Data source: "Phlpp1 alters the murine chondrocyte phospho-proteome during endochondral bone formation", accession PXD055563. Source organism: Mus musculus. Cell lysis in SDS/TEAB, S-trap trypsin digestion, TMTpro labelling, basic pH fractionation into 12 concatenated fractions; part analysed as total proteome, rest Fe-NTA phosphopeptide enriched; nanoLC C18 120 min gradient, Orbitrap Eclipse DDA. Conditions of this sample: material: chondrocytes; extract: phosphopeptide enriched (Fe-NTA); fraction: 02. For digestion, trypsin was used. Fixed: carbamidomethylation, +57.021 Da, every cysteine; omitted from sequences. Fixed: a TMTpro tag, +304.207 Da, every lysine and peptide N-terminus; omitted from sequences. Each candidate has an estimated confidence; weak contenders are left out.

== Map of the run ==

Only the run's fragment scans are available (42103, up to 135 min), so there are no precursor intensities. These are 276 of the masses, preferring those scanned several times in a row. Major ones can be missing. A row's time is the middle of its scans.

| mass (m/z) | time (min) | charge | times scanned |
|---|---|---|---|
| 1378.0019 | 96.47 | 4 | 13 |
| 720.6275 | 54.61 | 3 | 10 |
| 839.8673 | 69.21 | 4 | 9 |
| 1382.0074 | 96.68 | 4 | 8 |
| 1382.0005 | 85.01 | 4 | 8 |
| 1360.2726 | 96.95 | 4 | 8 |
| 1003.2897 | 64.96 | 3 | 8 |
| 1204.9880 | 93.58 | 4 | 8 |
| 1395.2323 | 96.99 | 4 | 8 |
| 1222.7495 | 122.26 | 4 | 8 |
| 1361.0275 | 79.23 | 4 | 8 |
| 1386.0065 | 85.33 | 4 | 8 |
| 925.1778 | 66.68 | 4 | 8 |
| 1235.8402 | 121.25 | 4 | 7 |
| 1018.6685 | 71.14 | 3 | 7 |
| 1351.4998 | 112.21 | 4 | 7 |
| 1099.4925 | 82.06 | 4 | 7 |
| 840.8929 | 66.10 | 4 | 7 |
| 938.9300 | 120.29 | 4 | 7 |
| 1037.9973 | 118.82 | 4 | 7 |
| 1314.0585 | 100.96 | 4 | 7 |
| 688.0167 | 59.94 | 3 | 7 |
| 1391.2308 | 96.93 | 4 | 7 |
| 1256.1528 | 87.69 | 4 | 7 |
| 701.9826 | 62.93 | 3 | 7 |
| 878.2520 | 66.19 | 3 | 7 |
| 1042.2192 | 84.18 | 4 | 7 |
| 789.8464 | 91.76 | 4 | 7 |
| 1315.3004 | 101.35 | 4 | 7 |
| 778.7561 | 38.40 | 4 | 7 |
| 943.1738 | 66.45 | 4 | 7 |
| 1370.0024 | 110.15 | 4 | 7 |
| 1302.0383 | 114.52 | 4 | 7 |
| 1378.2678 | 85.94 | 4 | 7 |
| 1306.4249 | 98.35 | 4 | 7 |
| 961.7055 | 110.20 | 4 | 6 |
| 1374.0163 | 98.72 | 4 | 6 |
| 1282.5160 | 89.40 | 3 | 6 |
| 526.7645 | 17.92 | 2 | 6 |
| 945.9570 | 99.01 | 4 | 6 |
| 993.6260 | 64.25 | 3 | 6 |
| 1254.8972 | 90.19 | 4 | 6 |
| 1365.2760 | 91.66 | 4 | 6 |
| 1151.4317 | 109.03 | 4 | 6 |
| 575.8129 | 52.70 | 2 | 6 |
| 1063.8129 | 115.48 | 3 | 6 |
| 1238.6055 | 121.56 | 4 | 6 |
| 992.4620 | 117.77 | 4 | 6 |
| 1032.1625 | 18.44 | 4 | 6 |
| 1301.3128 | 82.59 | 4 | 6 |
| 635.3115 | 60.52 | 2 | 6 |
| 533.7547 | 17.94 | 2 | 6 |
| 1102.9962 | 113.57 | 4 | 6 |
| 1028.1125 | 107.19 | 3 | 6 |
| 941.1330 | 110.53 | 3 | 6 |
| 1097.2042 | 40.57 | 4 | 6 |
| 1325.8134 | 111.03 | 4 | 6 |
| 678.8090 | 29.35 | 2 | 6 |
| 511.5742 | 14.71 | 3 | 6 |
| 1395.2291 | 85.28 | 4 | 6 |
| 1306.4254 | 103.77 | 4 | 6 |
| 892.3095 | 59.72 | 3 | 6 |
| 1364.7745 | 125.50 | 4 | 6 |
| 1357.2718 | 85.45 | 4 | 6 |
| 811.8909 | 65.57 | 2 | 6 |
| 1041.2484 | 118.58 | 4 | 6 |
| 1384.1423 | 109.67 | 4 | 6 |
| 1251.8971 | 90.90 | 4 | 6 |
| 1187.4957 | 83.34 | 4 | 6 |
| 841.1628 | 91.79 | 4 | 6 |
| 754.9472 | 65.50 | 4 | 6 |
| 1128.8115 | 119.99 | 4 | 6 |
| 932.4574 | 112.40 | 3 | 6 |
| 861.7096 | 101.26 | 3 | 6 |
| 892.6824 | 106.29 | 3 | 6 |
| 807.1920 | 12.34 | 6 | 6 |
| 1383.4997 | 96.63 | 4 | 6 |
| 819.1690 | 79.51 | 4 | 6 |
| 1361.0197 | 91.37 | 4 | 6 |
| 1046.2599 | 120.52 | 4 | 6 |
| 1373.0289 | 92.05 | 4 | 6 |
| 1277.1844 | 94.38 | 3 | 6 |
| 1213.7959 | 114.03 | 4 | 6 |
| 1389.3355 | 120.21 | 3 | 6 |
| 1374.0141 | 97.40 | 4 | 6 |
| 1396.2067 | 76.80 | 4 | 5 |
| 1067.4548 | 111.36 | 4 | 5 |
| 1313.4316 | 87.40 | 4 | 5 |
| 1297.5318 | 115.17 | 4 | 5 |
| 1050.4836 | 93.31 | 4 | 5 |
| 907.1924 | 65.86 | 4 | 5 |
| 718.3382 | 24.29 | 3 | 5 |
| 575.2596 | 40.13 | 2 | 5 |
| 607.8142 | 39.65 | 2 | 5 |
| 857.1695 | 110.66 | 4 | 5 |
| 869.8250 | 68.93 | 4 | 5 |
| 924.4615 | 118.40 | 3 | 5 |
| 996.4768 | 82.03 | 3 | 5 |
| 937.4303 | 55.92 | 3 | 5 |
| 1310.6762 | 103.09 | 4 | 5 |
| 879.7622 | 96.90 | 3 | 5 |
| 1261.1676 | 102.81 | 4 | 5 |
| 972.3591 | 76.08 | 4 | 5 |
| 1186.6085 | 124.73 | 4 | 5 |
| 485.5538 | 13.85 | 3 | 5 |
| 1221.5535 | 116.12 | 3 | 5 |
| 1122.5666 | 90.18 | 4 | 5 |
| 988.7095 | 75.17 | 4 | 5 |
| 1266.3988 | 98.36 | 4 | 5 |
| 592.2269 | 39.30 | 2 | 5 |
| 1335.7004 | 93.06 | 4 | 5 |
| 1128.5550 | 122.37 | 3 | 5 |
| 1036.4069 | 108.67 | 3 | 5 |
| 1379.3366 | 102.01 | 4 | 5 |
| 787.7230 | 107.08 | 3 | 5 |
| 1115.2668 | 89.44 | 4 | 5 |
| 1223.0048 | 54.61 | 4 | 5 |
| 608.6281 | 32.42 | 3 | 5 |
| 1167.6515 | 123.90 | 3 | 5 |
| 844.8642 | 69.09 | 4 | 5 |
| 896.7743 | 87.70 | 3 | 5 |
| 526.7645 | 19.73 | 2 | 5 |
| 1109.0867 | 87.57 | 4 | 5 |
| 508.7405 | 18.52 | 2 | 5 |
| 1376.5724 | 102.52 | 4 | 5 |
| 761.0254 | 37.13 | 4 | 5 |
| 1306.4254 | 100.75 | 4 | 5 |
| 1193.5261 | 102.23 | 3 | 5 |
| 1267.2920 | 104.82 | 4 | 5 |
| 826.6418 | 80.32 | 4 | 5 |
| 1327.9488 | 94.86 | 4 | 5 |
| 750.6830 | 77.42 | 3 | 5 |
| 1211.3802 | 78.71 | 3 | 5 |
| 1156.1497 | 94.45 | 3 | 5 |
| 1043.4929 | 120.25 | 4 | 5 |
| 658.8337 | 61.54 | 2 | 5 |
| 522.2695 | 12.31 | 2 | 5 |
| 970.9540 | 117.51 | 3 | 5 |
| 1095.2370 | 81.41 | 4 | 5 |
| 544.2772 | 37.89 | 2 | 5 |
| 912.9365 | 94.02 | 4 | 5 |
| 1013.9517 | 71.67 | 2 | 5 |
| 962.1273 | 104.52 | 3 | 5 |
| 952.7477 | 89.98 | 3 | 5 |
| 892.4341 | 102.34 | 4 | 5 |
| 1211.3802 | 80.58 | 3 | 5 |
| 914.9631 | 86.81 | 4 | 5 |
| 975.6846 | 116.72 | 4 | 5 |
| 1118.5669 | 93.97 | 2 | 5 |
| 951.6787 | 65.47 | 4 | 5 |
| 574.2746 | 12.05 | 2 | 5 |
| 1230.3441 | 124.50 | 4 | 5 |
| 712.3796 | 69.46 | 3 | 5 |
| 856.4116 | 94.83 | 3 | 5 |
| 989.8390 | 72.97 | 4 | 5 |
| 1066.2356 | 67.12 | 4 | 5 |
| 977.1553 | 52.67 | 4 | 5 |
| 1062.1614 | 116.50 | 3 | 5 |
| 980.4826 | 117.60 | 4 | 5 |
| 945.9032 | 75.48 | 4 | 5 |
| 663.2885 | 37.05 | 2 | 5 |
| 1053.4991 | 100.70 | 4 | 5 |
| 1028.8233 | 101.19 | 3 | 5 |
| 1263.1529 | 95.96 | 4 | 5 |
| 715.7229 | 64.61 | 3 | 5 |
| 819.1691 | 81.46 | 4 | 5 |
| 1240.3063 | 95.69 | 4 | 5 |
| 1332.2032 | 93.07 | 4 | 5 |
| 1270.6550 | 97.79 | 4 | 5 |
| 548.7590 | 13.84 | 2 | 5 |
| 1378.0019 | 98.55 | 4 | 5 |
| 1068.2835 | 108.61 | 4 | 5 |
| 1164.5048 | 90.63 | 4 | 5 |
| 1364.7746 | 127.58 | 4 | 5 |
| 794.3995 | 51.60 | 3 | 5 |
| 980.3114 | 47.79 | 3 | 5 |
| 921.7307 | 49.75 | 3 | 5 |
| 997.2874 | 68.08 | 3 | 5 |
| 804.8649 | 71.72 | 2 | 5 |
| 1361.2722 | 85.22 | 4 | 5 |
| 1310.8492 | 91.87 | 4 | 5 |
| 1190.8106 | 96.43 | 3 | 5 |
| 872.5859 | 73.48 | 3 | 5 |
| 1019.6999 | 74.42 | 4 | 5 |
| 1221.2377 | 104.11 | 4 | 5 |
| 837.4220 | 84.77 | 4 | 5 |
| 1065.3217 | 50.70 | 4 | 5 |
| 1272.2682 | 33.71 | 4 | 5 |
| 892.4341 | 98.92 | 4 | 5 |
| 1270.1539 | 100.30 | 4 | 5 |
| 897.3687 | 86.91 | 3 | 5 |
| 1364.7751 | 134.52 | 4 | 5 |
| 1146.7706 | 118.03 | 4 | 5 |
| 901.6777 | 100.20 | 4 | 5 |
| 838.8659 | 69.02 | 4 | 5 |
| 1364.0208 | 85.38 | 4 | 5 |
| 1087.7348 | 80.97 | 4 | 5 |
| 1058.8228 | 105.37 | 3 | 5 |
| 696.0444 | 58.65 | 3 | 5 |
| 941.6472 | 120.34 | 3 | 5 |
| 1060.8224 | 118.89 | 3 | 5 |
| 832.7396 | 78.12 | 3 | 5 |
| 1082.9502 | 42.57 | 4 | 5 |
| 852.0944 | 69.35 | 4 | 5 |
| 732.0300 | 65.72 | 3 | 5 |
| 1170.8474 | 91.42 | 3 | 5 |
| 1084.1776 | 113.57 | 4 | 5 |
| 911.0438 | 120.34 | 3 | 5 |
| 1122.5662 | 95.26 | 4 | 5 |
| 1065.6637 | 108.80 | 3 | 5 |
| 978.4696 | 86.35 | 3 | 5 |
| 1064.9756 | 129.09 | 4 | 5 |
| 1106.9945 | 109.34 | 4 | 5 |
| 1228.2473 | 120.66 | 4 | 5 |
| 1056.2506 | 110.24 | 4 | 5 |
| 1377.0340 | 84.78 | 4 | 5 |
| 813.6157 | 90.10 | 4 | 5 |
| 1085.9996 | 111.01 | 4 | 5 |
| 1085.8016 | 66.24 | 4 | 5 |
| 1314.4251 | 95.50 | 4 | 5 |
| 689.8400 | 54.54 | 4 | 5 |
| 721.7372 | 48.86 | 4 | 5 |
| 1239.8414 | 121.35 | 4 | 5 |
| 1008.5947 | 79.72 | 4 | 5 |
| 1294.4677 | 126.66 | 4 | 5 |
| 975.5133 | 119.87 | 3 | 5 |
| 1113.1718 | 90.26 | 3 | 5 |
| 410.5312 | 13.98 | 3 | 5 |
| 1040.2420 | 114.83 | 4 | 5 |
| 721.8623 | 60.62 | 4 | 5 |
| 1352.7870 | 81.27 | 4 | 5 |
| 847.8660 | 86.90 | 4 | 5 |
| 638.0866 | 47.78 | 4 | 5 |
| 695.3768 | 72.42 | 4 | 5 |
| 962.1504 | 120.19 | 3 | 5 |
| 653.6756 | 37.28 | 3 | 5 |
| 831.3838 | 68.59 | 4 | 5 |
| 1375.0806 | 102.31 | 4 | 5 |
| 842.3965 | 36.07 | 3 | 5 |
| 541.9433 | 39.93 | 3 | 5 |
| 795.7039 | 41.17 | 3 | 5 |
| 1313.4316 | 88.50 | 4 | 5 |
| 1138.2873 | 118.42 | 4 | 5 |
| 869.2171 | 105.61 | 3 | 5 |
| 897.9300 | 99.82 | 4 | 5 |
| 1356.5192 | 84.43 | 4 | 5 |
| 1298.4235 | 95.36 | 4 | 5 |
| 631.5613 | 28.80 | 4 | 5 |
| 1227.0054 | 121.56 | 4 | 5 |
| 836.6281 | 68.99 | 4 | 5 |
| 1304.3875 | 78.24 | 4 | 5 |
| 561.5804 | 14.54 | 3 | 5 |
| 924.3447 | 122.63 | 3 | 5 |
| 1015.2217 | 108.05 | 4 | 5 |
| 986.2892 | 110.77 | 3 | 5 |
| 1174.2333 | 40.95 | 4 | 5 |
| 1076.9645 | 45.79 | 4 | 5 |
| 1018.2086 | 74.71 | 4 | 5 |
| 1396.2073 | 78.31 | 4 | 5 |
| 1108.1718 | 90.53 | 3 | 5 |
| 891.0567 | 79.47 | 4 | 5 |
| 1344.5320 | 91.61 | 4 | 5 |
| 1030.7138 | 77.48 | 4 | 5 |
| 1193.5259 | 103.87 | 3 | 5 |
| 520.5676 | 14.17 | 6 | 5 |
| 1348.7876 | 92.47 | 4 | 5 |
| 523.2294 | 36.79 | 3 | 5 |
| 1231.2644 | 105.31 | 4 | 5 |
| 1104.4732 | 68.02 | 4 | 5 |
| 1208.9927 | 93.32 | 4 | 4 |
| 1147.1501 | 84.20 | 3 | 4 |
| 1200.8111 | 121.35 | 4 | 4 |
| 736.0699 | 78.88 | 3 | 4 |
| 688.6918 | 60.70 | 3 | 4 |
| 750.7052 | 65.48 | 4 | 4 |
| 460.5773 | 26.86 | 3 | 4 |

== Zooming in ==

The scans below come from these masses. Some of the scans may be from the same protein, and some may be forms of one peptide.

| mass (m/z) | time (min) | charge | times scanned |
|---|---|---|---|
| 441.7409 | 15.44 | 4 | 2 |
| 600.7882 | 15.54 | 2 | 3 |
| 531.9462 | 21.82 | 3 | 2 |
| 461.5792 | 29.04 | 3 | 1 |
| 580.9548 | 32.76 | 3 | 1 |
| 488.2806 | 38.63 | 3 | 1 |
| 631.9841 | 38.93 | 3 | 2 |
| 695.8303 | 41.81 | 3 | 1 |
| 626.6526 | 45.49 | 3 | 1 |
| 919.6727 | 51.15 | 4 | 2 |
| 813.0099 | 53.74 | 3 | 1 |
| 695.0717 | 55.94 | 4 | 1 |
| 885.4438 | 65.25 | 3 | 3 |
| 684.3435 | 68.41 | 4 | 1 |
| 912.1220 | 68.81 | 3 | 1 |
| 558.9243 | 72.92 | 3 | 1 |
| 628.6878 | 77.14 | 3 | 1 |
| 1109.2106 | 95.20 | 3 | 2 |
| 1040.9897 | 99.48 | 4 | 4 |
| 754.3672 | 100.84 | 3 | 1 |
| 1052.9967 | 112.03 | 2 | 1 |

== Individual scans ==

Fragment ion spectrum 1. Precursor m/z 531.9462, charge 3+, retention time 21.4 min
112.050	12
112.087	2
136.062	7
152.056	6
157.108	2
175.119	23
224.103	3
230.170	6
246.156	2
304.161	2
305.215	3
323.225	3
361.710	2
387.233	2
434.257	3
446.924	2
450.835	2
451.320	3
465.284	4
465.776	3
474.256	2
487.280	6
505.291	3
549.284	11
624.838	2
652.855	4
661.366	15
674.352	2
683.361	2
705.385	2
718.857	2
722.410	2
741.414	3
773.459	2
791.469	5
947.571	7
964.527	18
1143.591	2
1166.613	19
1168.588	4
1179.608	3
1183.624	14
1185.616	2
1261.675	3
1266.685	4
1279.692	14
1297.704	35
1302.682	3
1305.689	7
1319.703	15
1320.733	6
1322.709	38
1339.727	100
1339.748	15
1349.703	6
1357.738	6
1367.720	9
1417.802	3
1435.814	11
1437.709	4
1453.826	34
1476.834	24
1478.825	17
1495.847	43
Peak annotations: y1 +R (175.12), b1 +E (434.26), b2 +D (549.28), b3 +R (705.39), y1-H2O (157.11), y4-H3PO4 (791.47), y5-H3PO4 (947.57), b6-H3PO4²⁺ (661.37), immonium R-NH3 (112.09), cleaved tag (305.22)
Putative peptide: EDRS(ph)KDR, probable, 90%

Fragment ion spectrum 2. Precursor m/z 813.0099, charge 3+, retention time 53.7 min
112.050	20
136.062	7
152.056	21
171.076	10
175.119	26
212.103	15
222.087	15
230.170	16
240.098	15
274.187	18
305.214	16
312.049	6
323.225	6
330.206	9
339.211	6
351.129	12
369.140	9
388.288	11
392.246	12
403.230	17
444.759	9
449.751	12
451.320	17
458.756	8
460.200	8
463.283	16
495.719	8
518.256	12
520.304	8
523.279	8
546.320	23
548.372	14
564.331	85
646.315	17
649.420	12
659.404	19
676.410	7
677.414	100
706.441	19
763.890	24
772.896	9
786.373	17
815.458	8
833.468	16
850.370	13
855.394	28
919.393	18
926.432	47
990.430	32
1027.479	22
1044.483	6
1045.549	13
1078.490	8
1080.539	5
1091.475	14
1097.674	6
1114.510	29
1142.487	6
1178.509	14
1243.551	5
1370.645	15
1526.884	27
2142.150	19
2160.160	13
Peak annotations: y1 +R (175.12), y2 +V (274.19), y3 +E (403.23), y4 +D (518.26), y5 +Q (646.32), y7 +GM(ox) (850.37), b1 +S (392.25), b2 +A (463.28), b3 +T (564.33), b4 +L (677.41), y7-CH4SO (786.37), y8-H3PO4 (919.39), y8-H3PO4²⁺ (460.20), y9-H3PO4 (990.43), y9-H3PO4²⁺ (495.72), y10-H3PO4 (1091.48), y11-H3PO4 (1178.51), b3-H2O (546.32), b4-H2O (659.40), b6-H3PO4 (833.47), a4 (649.42), cleaved tag (305.21)
Putative peptide: SATLSS(ph)TESTAS(ph)GM(ox)QDEVR, favoured, 65%; else SATLS(ph)STESTAS(ph)GM(ox)QDEVR, outside chance, 20%; else SATLSST(ph)ESTAS(ph)GM(ox)QDEVR, outside chance, 10%
Same sequence; the site is what is uncertain.

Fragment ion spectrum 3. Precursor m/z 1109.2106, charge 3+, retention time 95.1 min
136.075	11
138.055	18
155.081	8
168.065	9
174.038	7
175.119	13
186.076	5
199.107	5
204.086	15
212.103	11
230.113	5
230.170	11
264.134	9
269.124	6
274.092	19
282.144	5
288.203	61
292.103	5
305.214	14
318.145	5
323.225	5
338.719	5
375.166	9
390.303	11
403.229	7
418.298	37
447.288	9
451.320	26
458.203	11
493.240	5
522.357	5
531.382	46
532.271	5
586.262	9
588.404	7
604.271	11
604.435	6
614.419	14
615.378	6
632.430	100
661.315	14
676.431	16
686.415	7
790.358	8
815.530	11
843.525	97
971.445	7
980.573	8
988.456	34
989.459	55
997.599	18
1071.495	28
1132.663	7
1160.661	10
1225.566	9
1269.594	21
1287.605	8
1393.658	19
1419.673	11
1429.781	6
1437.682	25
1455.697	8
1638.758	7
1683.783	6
Peak annotations: y1 +R (175.12), y2 +L (288.20), y3 +D (403.23), y4 +E (532.27), y5 +E (661.32), y6 +E (790.36), y8 +PT (988.46), b1 +L (418.30), b2 +L (531.38), b3 +T (632.43), b5 +PN (843.53), b7 +PG (997.60), b8 +Y (1160.66), y9-H3PO4 (1071.50), y11-H3PO4 (1269.59), y13-H3PO4 (1437.68), b3-H2O (614.42), b7-NH3 (980.57), a1 (390.30), a3 (604.44), a5 (815.53), a8 (1132.66), int(PG) (155.08), int(TP) (199.11), int(PN) (212.10), int(TQ) (230.11), int(NPG) (269.12), int(PGY) (318.15), int(PGYG) (375.17), int(PNPGYG) (586.26), int(PGYGTQ) (604.27), immonium Y (136.08), cleaved tag (305.21)
Putative peptide: LLTPNPGYGTQVGTSPAPTT(ph)PTEEEDLR, uncertain, 45%; else LLTPNPGYGTQVGTS(ph)PAPTTPTEEEDLR, outside chance, 35%; else LLTPNPGYGT(ph)QVGTSPAPTTPTEEEDLR, outside chance, 10%
Same sequence; the site is what is uncertain.

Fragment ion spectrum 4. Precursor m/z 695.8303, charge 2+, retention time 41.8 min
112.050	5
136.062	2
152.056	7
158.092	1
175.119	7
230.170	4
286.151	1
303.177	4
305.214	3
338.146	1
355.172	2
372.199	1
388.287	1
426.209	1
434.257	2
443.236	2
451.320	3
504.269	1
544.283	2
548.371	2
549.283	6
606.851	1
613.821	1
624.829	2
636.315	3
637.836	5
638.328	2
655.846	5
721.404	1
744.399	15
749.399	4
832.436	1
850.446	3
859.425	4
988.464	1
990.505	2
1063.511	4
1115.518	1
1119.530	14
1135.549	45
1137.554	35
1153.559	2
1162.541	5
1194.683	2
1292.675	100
Peak annotations: y1 +R (175.12), y2 +Q (303.18), b1 +E (434.26), b2 +D (549.28), b3 +S (636.32), b4 +L (749.40), b5 +T (850.45), y1-NH3 (158.09), y2-NH3 (286.15), y3-H3PO4 (372.20), y4-H3PO4 (443.24), y5-H3PO4 (544.28), y7-H3PO4 (744.40), y8-H3PO4 (859.43), b5-H2O (832.44), b7-H3PO4 (990.51), a4 (721.40), cleaved tag (305.21)
Putative peptide: EDSLTAS(ph)QR, secure, 99%

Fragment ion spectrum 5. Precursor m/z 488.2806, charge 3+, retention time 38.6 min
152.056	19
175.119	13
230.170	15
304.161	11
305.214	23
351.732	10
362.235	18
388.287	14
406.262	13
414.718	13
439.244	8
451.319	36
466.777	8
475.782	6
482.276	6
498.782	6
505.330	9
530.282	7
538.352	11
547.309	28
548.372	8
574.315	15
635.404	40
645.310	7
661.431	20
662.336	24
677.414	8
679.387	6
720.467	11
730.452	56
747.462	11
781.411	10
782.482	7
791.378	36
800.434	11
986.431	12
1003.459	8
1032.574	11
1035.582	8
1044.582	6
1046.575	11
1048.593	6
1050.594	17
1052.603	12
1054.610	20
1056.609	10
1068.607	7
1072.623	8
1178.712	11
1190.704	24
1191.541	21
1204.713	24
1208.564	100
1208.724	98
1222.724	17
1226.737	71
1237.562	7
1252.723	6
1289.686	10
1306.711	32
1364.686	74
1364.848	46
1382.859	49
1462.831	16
Peak annotations: y1 +K (451.32), y2 +S (538.35), y3 +P (635.40), b1 +T (406.26), b2 +V (505.33), b3 +R (661.43), b4²⁺ +S(ph) (414.72), b4-H3PO4 (730.45), precursor-H2O³⁺ (482.28), precursor (1462.83), cleaved tag (305.21)
Putative peptide: TVRS(ph)PSK, secure, 99%

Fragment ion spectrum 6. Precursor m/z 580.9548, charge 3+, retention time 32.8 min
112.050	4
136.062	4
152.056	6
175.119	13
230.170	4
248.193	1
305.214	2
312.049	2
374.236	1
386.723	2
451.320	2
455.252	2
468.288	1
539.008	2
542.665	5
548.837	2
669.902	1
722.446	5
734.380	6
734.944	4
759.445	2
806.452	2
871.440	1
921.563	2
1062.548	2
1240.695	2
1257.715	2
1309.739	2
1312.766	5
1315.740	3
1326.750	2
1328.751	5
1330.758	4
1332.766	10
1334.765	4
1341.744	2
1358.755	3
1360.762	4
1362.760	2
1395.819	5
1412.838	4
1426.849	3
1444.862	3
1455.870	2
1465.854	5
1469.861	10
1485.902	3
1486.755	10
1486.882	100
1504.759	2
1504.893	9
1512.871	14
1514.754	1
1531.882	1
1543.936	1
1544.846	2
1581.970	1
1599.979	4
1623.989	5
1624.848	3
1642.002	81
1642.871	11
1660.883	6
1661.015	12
Peak annotations: y1 +R (175.12), y6 (734.38), y7 +H (871.44), b4-H3PO4²⁺ (386.72), b5-H3PO4²⁺ (455.25), cleaved tag (305.21)
Putative peptide: RQNS(ph)HPYLADR, probable, 90%

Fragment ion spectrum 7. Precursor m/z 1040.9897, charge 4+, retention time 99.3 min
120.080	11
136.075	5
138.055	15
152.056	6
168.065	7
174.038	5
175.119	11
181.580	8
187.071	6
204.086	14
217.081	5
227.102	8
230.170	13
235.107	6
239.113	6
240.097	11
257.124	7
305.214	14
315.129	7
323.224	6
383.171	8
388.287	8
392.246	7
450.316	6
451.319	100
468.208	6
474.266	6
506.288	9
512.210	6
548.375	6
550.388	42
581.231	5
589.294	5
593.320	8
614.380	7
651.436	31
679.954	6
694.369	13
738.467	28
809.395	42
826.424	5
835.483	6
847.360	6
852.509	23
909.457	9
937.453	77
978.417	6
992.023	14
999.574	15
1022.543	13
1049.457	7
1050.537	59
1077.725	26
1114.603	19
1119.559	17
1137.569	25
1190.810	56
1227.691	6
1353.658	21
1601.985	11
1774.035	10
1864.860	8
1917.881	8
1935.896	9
Peak annotations: y1 +K (451.32), y2 +V (550.39), y3 +T (651.44), y4 +S (738.47), y5 +N (852.51), y6 +F (999.57), y7 +D (1114.60), y8 +L (1227.69), b1 +S (392.25), b2 +N (506.29), b3 +S (593.32), b4 +T (694.37), b5 +D (809.40), b6 +Q (937.45), b7 +I (1050.54), b8 +S (1137.57), y5-NH3 (835.48), b8-H2O (1119.56), b10-H3PO4 (1353.66), b15-H3PO4 (1864.86), b16-H3PO4 (1935.90), a6 (909.46), a7 (1022.54), int(GE) (187.07), int(TD) (217.08), int(SF) (235.11), int(QQ) (257.12), int(GEQ) (315.13), int(PGDNQ) (512.21), immonium F (120.08), cleaved tag (305.21)
Putative peptide: SNSTDQISFS(ph)PGDNQAQ(deam)SEIGEQQLDFNSTVK, outside chance, 25%; else SNSTDQISFS(ph)PGDNQAQSEIGEQ(deam)QLDFNSTVK, outside chance, 25%; else SNSTDQISFS(ph)PGDNQAQSEIGEQQ(deam)LDFNSTVK, outside chance, 20%; else SNSTDQISFS(ph)PGDN(deam)QAQSEIGEQQLDFNSTVK, outside chance, 10%

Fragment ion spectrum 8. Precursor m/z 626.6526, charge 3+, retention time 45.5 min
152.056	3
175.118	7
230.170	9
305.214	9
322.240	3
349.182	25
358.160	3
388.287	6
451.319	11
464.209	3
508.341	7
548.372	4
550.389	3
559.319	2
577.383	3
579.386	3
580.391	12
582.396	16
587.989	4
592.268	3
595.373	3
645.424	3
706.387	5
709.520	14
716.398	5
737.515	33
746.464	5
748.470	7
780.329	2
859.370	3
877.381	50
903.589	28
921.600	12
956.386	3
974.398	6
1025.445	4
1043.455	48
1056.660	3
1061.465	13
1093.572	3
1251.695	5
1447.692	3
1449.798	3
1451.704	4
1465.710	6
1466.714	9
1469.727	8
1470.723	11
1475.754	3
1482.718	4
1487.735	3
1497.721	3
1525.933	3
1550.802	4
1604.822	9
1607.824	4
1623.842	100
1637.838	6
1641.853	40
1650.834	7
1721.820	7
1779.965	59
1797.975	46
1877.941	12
Peak annotations: y1 +R (175.12), y3 +SS (349.18), y4 +D (464.21), y5 +Q (592.27), y7 +GM (780.33), y8 +P (877.38), b1 +K (737.52), y8-H2O (859.37), y10-H3PO4 (1043.46), b3-H3PO4 (903.59), b8-H3PO4²⁺ (716.40), a1 (709.52), precursor (1877.94), cleaved tag (305.21)
Putative peptide: KPS(ph)PGMQDSSR, secure, 99%

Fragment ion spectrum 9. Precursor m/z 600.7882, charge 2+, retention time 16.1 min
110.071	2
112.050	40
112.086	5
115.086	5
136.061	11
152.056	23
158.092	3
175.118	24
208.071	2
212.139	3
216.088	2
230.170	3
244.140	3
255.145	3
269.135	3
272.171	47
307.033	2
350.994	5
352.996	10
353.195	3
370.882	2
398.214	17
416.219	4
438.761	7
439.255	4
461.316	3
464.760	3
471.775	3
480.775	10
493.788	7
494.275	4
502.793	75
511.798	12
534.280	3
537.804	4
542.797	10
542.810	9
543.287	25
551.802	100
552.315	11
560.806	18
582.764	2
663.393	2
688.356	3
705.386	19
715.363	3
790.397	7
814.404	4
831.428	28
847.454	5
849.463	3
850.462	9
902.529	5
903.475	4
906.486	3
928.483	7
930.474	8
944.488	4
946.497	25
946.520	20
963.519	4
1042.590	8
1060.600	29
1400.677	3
Peak annotations: y1 +R (175.12), y2 +P (272.17), b1 +R (461.32), b3 +ED (705.39), y1-NH3 (158.09), y2-NH3 (255.15), y4-H3PO4 (398.21), b3-NH3 (688.36), b5-H3PO4 (831.43), b5-H3PO4²⁺ (416.22), b6-H3PO4 (928.48), precursor-H3PO4²⁺ (551.80), immonium R-NH3 (112.09)
Putative peptide: REDGS(ph)PR, secure, 98%

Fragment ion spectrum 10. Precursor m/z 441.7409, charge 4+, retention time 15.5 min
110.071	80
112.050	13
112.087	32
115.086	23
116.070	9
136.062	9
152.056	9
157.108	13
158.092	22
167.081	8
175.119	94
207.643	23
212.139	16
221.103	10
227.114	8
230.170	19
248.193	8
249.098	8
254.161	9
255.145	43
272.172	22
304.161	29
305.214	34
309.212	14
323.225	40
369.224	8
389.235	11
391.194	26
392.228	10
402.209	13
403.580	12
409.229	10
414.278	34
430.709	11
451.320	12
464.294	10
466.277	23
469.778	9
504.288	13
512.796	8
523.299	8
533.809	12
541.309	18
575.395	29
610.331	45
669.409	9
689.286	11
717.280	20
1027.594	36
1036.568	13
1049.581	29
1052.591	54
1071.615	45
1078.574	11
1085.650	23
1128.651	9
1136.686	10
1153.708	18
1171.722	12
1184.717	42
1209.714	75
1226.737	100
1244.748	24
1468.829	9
Peak annotations: -
Putative peptide: no reliable match

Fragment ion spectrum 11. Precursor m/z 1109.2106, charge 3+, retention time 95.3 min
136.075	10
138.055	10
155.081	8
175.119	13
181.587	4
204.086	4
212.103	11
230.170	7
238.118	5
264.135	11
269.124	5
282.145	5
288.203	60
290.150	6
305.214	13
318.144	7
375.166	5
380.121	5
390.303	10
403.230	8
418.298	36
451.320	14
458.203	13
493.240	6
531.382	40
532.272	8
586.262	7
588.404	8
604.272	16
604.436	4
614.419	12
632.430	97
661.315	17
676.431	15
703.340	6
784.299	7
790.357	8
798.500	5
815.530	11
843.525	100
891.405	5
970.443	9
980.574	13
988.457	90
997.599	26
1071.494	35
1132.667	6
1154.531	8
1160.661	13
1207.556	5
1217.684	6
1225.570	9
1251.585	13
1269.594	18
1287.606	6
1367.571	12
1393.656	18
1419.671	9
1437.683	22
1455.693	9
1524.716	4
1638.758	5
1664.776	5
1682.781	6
Peak annotations: y1 +R (175.12), y2 +L (288.20), y3 +D (403.23), y4 +E (532.27), y5 +E (661.32), y6 +E (790.36), y7 +T (891.41), y8 +P (988.46), y11 +PTT(ph) (1367.57), b1 +L (418.30), b2 +L (531.38), b3 +T (632.43), b5 +PN (843.53), b7 +PG (997.60), b8 +Y (1160.66), b9 +G (1217.68), y8-H2O (970.44), y9-H3PO4 (1071.49), y11-H3PO4 (1269.59), y13-H3PO4 (1437.68), y14-H3PO4 (1524.72), y16-H3PO4 (1682.78), b3-H2O (614.42), b7-NH3 (980.57), a1 (390.30), a3 (604.44), a5 (815.53), a8 (1132.67), int(PG) (155.08), int(PN) (212.10), int(NPG) (269.12), int(PGY) (318.14), int(PGYG) (375.17), int(PTT(ph)) (380.12), int(PNPGYG) (586.26), int(PGYGTQ) (604.27), immonium Y (136.08), cleaved tag (305.21)
Putative peptide: LLTPNPGYGTQVGTSPAPTT(ph)PTEEEDLR, probable, 90%

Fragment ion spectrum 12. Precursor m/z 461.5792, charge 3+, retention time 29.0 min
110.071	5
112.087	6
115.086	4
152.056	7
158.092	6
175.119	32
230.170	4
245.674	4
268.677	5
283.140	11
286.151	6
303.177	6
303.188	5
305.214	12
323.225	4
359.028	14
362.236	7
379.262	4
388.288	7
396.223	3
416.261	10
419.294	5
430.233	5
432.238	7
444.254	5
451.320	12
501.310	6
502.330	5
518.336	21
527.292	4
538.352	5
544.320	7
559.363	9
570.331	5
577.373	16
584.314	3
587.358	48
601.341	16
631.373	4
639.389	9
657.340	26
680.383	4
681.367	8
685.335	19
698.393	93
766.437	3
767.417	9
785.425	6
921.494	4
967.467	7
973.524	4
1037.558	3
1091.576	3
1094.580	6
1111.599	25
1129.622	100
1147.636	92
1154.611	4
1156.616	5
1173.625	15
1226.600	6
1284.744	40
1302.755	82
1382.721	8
Peak annotations: y1 +R (175.12), y2 +Q (303.18), y3 +L (416.26), y4 +Q (544.32), y5 +G (601.34), y6 +P (698.39), b1 +G (362.24), b2 +R (518.34), b3 +S(ph) (685.34), b6 +PGQ (967.47), y1-NH3 (158.09), y2-NH3 (286.15), y4-NH3 (527.29), y5-NH3 (584.31), y6-NH3 (681.37), y7-H3PO4 (767.42), b2-NH3 (501.31), b3-H3PO4 (587.36), a3 (657.34), precursor (1382.72), int(PGQ) (283.14), int(PGQL) (396.22), immonium R-NH3 (112.09), cleaved tag (305.21)
Putative peptide: GRS(ph)PGQLQR, secure, 99%

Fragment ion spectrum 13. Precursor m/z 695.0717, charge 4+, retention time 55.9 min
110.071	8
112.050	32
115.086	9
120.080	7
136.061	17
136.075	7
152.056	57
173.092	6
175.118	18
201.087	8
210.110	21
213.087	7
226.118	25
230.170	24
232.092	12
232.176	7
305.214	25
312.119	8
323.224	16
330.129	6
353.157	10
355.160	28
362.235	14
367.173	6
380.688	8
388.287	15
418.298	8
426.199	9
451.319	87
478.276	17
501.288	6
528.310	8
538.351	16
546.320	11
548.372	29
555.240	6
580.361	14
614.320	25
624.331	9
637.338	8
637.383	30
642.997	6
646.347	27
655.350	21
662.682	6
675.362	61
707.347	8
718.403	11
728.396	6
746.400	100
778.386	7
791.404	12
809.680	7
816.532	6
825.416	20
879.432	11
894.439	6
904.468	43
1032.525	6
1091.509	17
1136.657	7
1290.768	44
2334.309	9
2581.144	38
Peak annotations: y1 +K (451.32), y2 +E (580.36), y3 +G (637.38), b1 +G (362.24), b3 +PS (546.32), b4 +E (675.36), b5 +A (746.40), b3-H2O (528.31), b5-H2O (728.40), a5 (718.40), int(EAE-H2O) (312.12), int(EAE) (330.13), int(PQE) (355.16), int(EAPQ) (426.20), int(PQEAE) (555.24), cleaved tag (305.21)
Putative peptide: GPSEAPQEAEAEEGATS(ph)DGEK, uncertain, 55%; else GPSEAPQEAEAEEGAT(ph)SDGEK, outside chance, 30%
Same sequence; the site is what is uncertain.

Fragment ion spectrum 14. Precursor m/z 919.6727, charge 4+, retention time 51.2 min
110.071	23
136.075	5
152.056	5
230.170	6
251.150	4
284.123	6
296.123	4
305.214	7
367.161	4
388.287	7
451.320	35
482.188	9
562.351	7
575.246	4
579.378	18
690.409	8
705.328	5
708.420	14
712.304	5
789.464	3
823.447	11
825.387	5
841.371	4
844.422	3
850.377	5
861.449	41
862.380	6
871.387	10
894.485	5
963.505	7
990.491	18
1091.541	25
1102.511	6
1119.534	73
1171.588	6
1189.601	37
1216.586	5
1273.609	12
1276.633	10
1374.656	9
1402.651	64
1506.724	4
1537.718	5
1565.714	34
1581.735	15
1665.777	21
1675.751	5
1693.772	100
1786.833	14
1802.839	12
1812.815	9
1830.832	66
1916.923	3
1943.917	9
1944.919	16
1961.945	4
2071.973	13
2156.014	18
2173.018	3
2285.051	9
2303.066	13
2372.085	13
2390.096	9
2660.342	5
Peak annotations: y1 +K (451.32), y2 +Q (579.38), y3 +E (708.42), y4 +D (823.45), y5 +A (894.49), b7 (861.45), b8 +E (990.49), b9 +E (1119.53), b10 +P (1216.59), b11 +G (1273.61), b12 +E (1402.65), b13 +Y (1565.71), b14 +Q (1693.77), b15 +H (1830.83), b16 +I (1943.92), b17 +Q (2071.97), b18 +T (2173.02), y2-NH3 (562.35), y3-H2O (690.41), y6-H3PO4 (963.51), y8-H3PO4 (1189.60), y9-H3PO4 (1276.63), y11-H3PO4 (1506.72), b7-NH3 (844.42), b9-NH3 (1102.51), b14-H2O (1675.75), b15-H2O (1812.82), b19-NH3 (2285.05), b20-NH3 (2372.09), a9 (1091.54), a12 (1374.66), a13 (1537.72), a14 (1665.78), a15 (1802.84), int(HI) (251.15), int(EPG) (284.12), int(PGEYQ) (575.25), int(PGEYQH) (712.30), immonium H (110.07), immonium Y (136.08), cleaved tag (305.21), b16 M+1 (1944.92)
Putative peptide: RGGGGGDEEPGEYQHIQTESPES(ph)ADEQK, probable, 95%

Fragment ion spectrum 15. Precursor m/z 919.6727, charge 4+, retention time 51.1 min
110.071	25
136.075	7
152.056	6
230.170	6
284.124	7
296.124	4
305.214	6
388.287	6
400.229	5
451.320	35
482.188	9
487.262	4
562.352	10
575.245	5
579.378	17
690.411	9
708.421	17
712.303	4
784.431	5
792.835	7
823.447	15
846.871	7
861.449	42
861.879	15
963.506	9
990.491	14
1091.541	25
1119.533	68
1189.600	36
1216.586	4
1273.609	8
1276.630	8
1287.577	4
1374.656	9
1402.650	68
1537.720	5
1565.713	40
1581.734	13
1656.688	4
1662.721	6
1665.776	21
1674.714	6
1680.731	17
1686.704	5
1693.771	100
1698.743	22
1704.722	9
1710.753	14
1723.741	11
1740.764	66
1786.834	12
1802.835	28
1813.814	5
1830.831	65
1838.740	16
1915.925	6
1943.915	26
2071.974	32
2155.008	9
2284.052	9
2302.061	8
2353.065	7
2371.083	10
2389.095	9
The same precursor as scan 14 and at about the same time. Recurring here: scan 14's b14, b15, b16, b17, y1, y2, y3 and y4.
Peak annotations: y1 +K (451.32), y2 +Q (579.38), y3 +E (708.42), y4 +D (823.45), y8 (1287.58), b7 (861.45), b8 +E (990.49), b9 +E (1119.53), b10 +P (1216.59), b11 +G (1273.61), b12 +E (1402.65), b13 +Y (1565.71), b14 +Q (1693.77), b15 +H (1830.83), b16 +I (1943.92), b17 +Q (2071.97), b19 +TE (2302.06), b20 +S (2389.10), y2-NH3 (562.35), y3-H2O (690.41), y6-H3PO4 (963.51), y8-H3PO4 (1189.60), y9-H3PO4 (1276.63), b15-NH3 (1813.81), b18-H2O (2155.01), b19-H2O (2284.05), b20-H2O (2371.08), a9 (1091.54), a12 (1374.66), a13 (1537.72), a14 (1665.78), a15 (1802.84), a16 (1915.93), int(EPG) (284.12), int(PGEYQ) (575.25), int(PGEYQH) (712.30), immonium H (110.07), immonium Y (136.08), cleaved tag (305.21)
Putative peptide: RGGGGGDEEPGEYQHIQTESPES(ph)ADEQK, secure, 99%

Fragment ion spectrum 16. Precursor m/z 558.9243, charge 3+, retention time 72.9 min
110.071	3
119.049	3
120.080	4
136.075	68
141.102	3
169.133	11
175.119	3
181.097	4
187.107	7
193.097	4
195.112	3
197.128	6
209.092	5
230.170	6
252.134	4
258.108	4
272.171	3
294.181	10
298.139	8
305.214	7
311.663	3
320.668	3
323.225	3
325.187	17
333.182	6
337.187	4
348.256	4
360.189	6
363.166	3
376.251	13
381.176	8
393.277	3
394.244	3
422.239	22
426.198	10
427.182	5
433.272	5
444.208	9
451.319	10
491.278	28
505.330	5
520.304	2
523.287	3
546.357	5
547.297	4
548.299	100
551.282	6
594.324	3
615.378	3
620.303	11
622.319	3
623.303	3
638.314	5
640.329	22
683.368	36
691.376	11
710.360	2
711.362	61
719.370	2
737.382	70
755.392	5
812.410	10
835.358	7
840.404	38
Peak annotations: y7 (835.36), b1 +A (376.25), b2 +D (491.28), b3 +G (548.30), b4 +Y (711.36), b5 +E (840.40), y2-H3PO4 (187.11), y4-H3PO4 (444.21), y6-H3PO4 (640.33), y7-H3PO4 (737.38), a1 (348.26), a3 (520.30), a4 (683.37), a5 (812.41), int(PV-CO) (169.13), int(PP) (195.11), int(PV) (197.13), int(QE) (258.11), int(PPV) (294.18), int(PVQ) (325.19), int(PPVQ) (422.24), int(PPVQE) (551.28), immonium Y (136.08), cleaved tag (305.21)
Putative peptide: ADGYEPPVQES(ph)V, secure, 99%

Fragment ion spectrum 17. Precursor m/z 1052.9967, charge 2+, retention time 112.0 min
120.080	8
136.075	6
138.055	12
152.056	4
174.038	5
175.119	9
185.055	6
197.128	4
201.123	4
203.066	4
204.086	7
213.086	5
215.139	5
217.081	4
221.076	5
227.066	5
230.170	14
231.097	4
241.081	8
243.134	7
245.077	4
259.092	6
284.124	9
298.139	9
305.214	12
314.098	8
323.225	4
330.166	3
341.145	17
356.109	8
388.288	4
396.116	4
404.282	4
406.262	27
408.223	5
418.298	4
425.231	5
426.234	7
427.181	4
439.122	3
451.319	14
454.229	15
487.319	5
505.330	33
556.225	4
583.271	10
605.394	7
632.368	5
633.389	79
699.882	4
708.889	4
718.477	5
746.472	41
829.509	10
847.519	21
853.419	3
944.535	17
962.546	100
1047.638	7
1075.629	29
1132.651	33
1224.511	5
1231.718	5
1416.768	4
Peak annotations: y2 +DS (221.08), b1 +T (406.26), b2 +V (505.33), b3 +Q (633.39), b4 +L (746.47), b5 +T (847.52), b6 +D (962.55), b7 +L (1075.63), b8 +G (1132.65), b9 +V (1231.72), y2-H2O (203.07), b2-H2O (487.32), b5-H2O (829.51), b6-H2O (944.54), a3 (605.39), a4 (718.48), a7 (1047.64), int(LT-H2O) (197.13), int(LT) (215.14), int(TD) (217.08), int(ED-H2O) (227.07), int(EE-CO) (231.10), int(EE-H2O) (241.08), int(LE) (243.13), int(ED) (245.08), int(EE) (259.09), int(LTD) (330.17), int(S(ph)DL) (396.12), int(GVS(ph)D) (439.12), cleaved tag (305.21)
Putative peptide: TVQLTDLGVS(ph)DLEEDS, probable, 90%; else TVQLTDLGVSDLEEDS(ph), outside chance, 5%
Same sequence; the site is what is uncertain.

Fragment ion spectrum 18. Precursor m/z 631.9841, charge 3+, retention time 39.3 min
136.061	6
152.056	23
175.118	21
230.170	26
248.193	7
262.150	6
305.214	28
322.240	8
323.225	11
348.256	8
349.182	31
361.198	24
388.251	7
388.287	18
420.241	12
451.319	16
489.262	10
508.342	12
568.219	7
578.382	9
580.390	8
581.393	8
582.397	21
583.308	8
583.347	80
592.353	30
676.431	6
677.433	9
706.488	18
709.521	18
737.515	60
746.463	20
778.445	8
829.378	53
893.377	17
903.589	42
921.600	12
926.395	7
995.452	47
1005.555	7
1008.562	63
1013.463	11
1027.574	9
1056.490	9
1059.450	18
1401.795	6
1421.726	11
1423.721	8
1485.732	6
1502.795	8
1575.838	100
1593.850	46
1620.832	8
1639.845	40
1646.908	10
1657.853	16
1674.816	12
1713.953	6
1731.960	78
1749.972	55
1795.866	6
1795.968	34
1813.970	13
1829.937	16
Compared with scan 8, the neutral mass is about 15.99 Da heavier. The peaks in common include scan 8's b1, y1 and y3. Moved by the same mass: that scan's y8 to 893.38.
Peak annotations: y1 +R (175.12), y2 +S (262.15), y3 +S (349.18), y8 (893.38), b1 +K (737.52), y8-CH4SO (829.38), y10-H3PO4 (1059.45), b3-H3PO4 (903.59), a1 (709.52), cleaved tag (305.21)
Putative peptide: KPS(ph)PGM(ox)QDSSR, secure, 99%

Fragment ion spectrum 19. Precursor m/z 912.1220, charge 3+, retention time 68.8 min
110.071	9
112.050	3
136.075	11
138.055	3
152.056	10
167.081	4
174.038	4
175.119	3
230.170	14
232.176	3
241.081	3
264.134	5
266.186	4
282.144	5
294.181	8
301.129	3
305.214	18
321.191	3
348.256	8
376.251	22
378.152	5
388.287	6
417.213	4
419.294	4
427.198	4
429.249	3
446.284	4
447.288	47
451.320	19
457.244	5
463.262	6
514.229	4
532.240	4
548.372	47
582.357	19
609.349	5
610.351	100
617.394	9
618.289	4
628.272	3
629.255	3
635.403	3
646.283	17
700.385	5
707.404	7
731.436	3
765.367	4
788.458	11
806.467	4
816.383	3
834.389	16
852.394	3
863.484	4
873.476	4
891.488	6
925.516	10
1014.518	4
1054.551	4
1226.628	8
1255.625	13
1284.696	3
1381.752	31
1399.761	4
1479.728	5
Peak annotations: y1 +K (451.32), y2 +P (548.37), y10 (1479.73), b1 +A (376.25), b2 +A (447.29), b3 +Y (610.35), b4 +P (707.40), b6 +PS (891.49), b7 +Y (1054.55), b9 +SN (1255.63), y3-H3PO4 (617.39), y4-H3PO4 (731.44), y5-H3PO4 (788.46), y6-H3PO4 (925.52), y6-H3PO4²⁺ (463.26), y9-H3PO4 (1284.70), y10-H3PO4 (1381.75), b6-H2O (873.48), a1 (348.26), a2 (419.29), a3 (582.36), int(PPS-H2O) (264.13), int(PPS) (282.14), int(PPV) (294.18), int(YH) (301.13), int(PPVY) (457.24), int(PPSYS) (532.24), int(PPSYSN) (646.28), immonium H (110.07), immonium Y (136.08), cleaved tag (305.21)
Putative peptide: AAYPPSYSNPPVYHGNS(ph)PK, secure, 99%

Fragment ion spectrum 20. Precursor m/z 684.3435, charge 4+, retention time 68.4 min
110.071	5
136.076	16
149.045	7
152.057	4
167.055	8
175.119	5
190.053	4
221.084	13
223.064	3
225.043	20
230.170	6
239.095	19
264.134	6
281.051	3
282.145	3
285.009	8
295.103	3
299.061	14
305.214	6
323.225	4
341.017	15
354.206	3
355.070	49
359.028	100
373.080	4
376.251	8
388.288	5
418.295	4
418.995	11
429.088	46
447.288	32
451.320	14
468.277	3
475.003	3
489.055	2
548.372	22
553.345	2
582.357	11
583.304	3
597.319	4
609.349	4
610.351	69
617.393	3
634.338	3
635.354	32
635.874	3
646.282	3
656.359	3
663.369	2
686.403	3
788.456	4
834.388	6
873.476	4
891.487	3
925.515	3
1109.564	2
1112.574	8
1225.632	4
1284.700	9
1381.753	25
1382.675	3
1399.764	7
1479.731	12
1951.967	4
Same neutral mass as scan 19, at another charge and at about the same time. The peaks in common include that scan's b1, b2, b3, b6, y1, y2 and y10.
Peak annotations: y1 +K (451.32), y2 +P (548.37), y9 (1382.68), y10 +P (1479.73), b1 +A (376.25), b2 +A (447.29), b3 +Y (610.35), b6 +PPS (891.49), y3-H3PO4 (617.39), y5-H3PO4 (788.46), y6-H3PO4 (925.52), y9-H3PO4 (1284.70), y10-H3PO4 (1381.75), b6-H2O (873.48), a3 (582.36), int(PPS-H2O) (264.13), int(PPS) (282.15), int(PPSYSN) (646.28), immonium H (110.07), immonium Y (136.08), cleaved tag (305.21)
Putative peptide: AAYPPSYSNPPVYHGNS(ph)PK, secure, 99%

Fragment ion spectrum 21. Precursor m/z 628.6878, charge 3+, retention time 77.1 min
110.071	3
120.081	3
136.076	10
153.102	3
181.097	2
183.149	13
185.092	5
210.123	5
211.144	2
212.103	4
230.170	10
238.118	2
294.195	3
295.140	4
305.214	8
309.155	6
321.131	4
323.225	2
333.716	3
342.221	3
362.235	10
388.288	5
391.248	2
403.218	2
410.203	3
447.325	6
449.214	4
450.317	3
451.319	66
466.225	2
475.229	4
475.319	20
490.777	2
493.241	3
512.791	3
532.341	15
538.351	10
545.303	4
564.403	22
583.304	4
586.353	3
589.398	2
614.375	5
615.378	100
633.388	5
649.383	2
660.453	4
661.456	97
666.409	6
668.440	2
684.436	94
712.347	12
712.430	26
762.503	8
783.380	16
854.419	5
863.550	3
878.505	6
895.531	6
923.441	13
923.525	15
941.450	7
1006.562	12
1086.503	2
Peak annotations: y1 +K (451.32), y2 +I (564.40), y3 +P (661.46), y4 +T (762.50), y5 +T (863.55), y8²⁺ +PPN (586.35), b1 +G (362.24), b2 +I (475.32), b3 +G (532.34), b4-H3PO4 (615.38), b5-H3PO4 (712.43), b7-H3PO4 (923.53), a2 (447.33), int(PI-CO) (183.15), int(PI) (211.14), int(PN) (212.10), int(PPN) (309.16), int(PPNT) (410.20), cleaved tag (305.21)
Putative peptide: GIGT(ph)PPNTTPIK, secure, 99%

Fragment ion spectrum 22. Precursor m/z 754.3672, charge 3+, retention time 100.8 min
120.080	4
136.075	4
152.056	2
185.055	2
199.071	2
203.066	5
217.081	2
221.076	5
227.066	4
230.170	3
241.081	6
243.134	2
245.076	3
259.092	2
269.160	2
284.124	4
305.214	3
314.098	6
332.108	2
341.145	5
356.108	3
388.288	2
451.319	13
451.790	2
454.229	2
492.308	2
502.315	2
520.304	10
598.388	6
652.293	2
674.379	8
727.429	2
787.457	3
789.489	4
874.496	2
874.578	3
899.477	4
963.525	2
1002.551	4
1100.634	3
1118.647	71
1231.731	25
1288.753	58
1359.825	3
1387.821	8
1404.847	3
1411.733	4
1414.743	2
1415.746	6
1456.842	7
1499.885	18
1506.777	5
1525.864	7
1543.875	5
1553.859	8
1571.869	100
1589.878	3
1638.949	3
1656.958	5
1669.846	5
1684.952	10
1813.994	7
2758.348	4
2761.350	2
Against scan 17, this peptide measures about 156.10 Da heavier. The peaks in common include scan 17's y2. Shifted by that mass: scan 17's b3 to 789.49 (b4 here), b6 to 1118.65 (b7 here), b7 to 1231.73 (b8 here), b8 to 1288.75 (b9 here), b9 to 1387.82 (b10 here).
Peak annotations: y2 +DS (221.08), b4 (789.49), b5²⁺ +L (451.79), b6²⁺ +T (502.32), b7 +D (1118.65), b8 +L (1231.73), b9 +G (1288.75), b10 +V (1387.82), b12 +S(ph)D (1669.85), y2-H2O (203.07), y3-H2O (332.11), b7-H2O (1100.63), b11-H3PO4 (1456.84), b12-H3PO4 (1571.87), b13-H3PO4 (1684.95), b14-H3PO4 (1813.99), a10 (1359.83), int(TD-H2O) (199.07), int(TD) (217.08), int(ED-H2O) (227.07), int(EE-H2O) (241.08), int(LE) (243.13), int(ED) (245.08), int(EE) (259.09), cleaved tag (305.21)
Putative peptide: RTVQLTDLGVS(ph)DLEEDS, secure, 99%

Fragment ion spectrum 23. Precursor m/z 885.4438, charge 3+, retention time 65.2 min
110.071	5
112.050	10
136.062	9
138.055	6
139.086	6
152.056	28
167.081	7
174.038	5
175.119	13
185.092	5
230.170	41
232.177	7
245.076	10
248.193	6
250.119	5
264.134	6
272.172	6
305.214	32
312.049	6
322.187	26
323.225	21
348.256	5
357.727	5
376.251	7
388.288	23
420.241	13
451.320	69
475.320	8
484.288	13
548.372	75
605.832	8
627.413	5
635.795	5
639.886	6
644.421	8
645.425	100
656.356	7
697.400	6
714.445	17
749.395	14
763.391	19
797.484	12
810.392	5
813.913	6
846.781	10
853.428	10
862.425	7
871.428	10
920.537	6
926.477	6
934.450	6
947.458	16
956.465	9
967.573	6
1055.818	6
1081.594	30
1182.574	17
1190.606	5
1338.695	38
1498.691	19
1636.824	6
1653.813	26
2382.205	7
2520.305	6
Peak annotations: y1 +K (451.32), y2 +P (548.37), y3 +P (645.43), b1 +D (420.24), b3 +KD (967.57), b3²⁺ (484.29), b5²⁺ +DQ (605.83), b7²⁺ +EW (763.39), b9²⁺ +ES (871.43), y3-H2O (627.41), y4-H3PO4 (714.45), y4-H3PO4²⁺ (357.73), b9-H2O²⁺ (862.43), b11-H3PO4²⁺ (956.47), cleaved tag (305.21)
Putative peptide: DKDDQEWESTS(ph)PPK, secure, 98%

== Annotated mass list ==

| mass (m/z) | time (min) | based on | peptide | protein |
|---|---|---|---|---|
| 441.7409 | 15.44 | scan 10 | unknown | - |
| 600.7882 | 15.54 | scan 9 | REDGS(ph)PR | Usp6nl |
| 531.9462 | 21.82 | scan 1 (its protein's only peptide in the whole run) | EDRS(ph)KDR | Dhx15 (rests on one peptide) |
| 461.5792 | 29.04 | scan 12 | GRS(ph)PGQLQR | Trim2 (or a close relative) |
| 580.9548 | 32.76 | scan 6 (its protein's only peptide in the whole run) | RQNS(ph)HPYLADR | Rbm7 (rests on one peptide) |
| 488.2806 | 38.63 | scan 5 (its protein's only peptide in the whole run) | TVRS(ph)PSK | Hivep1 (rests on one peptide) |
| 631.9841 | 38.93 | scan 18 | KPS(ph)PGM(ox)QDSSR | Usp6nl |
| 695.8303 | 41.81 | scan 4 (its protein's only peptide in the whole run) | EDSLTAS(ph)QR | Serf1 (rests on one peptide) |
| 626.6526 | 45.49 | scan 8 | KPS(ph)PGMQDSSR | Usp6nl |
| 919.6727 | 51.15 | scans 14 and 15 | RGGGGGDEEPGEYQHIQTESPES(ph)ADEQK | Akap12 |
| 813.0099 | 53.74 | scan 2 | SATLSS(ph)TESTAS(ph)GM(ox)QDEVR (site uncertain) | Akap12 |
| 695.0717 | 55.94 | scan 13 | GPSEAPQEAEAEEGATS(ph)DGEK (site uncertain) | Akap12 |
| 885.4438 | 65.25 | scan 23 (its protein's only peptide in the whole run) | DKDDQEWESTS(ph)PPK | Dap (rests on one peptide) |
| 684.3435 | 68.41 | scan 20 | AAYPPSYSNPPVYHGNS(ph)PK | Usp6nl |
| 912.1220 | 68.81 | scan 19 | AAYPPSYSNPPVYHGNS(ph)PK | Usp6nl |
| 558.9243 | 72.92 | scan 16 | ADGYEPPVQES(ph)V | Rps3a |
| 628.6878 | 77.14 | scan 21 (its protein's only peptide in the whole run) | GIGT(ph)PPNTTPIK | Nsd2 (rests on one peptide) |
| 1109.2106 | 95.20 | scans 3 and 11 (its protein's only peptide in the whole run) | LLTPNPGYGTQVGTSPAPTT(ph)PTEEEDLR | Mcoln1 (rests on one peptide) |
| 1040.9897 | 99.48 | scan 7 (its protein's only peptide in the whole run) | SNSTDQISFS(ph)PGDNQAQ(deam)SEIGEQQLDFNSTVK (uncertain) | Rfx7 (rests on one peptide) |
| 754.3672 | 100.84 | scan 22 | RTVQLTDLGVS(ph)DLEEDS | Ddx55 |
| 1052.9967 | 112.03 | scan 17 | TVQLTDLGVS(ph)DLEEDS (site uncertain) | Ddx55 |

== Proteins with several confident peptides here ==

- Scans 2, 13, 14 and 15: 3 peptides of A-kinase anchor protein 12 (Akap12, Q9WTQ5). These scans cover residues 521-548, 568-588 and 626-644 of its 1684 residues.
- Scans 8, 9, 18, 19 and 20: 3 peptides of USP6 N-terminal-like protein (Usp6nl, Q80XC3). These scans cover residues 401-407, 450-460 and 615-633 of its 819 residues.
- Scans 17 and 22: 2 peptides of ATP-dependent RNA helicase DDX55 (Ddx55, Q6ZPL9). These scans cover residues 584-600 of its 600 residues.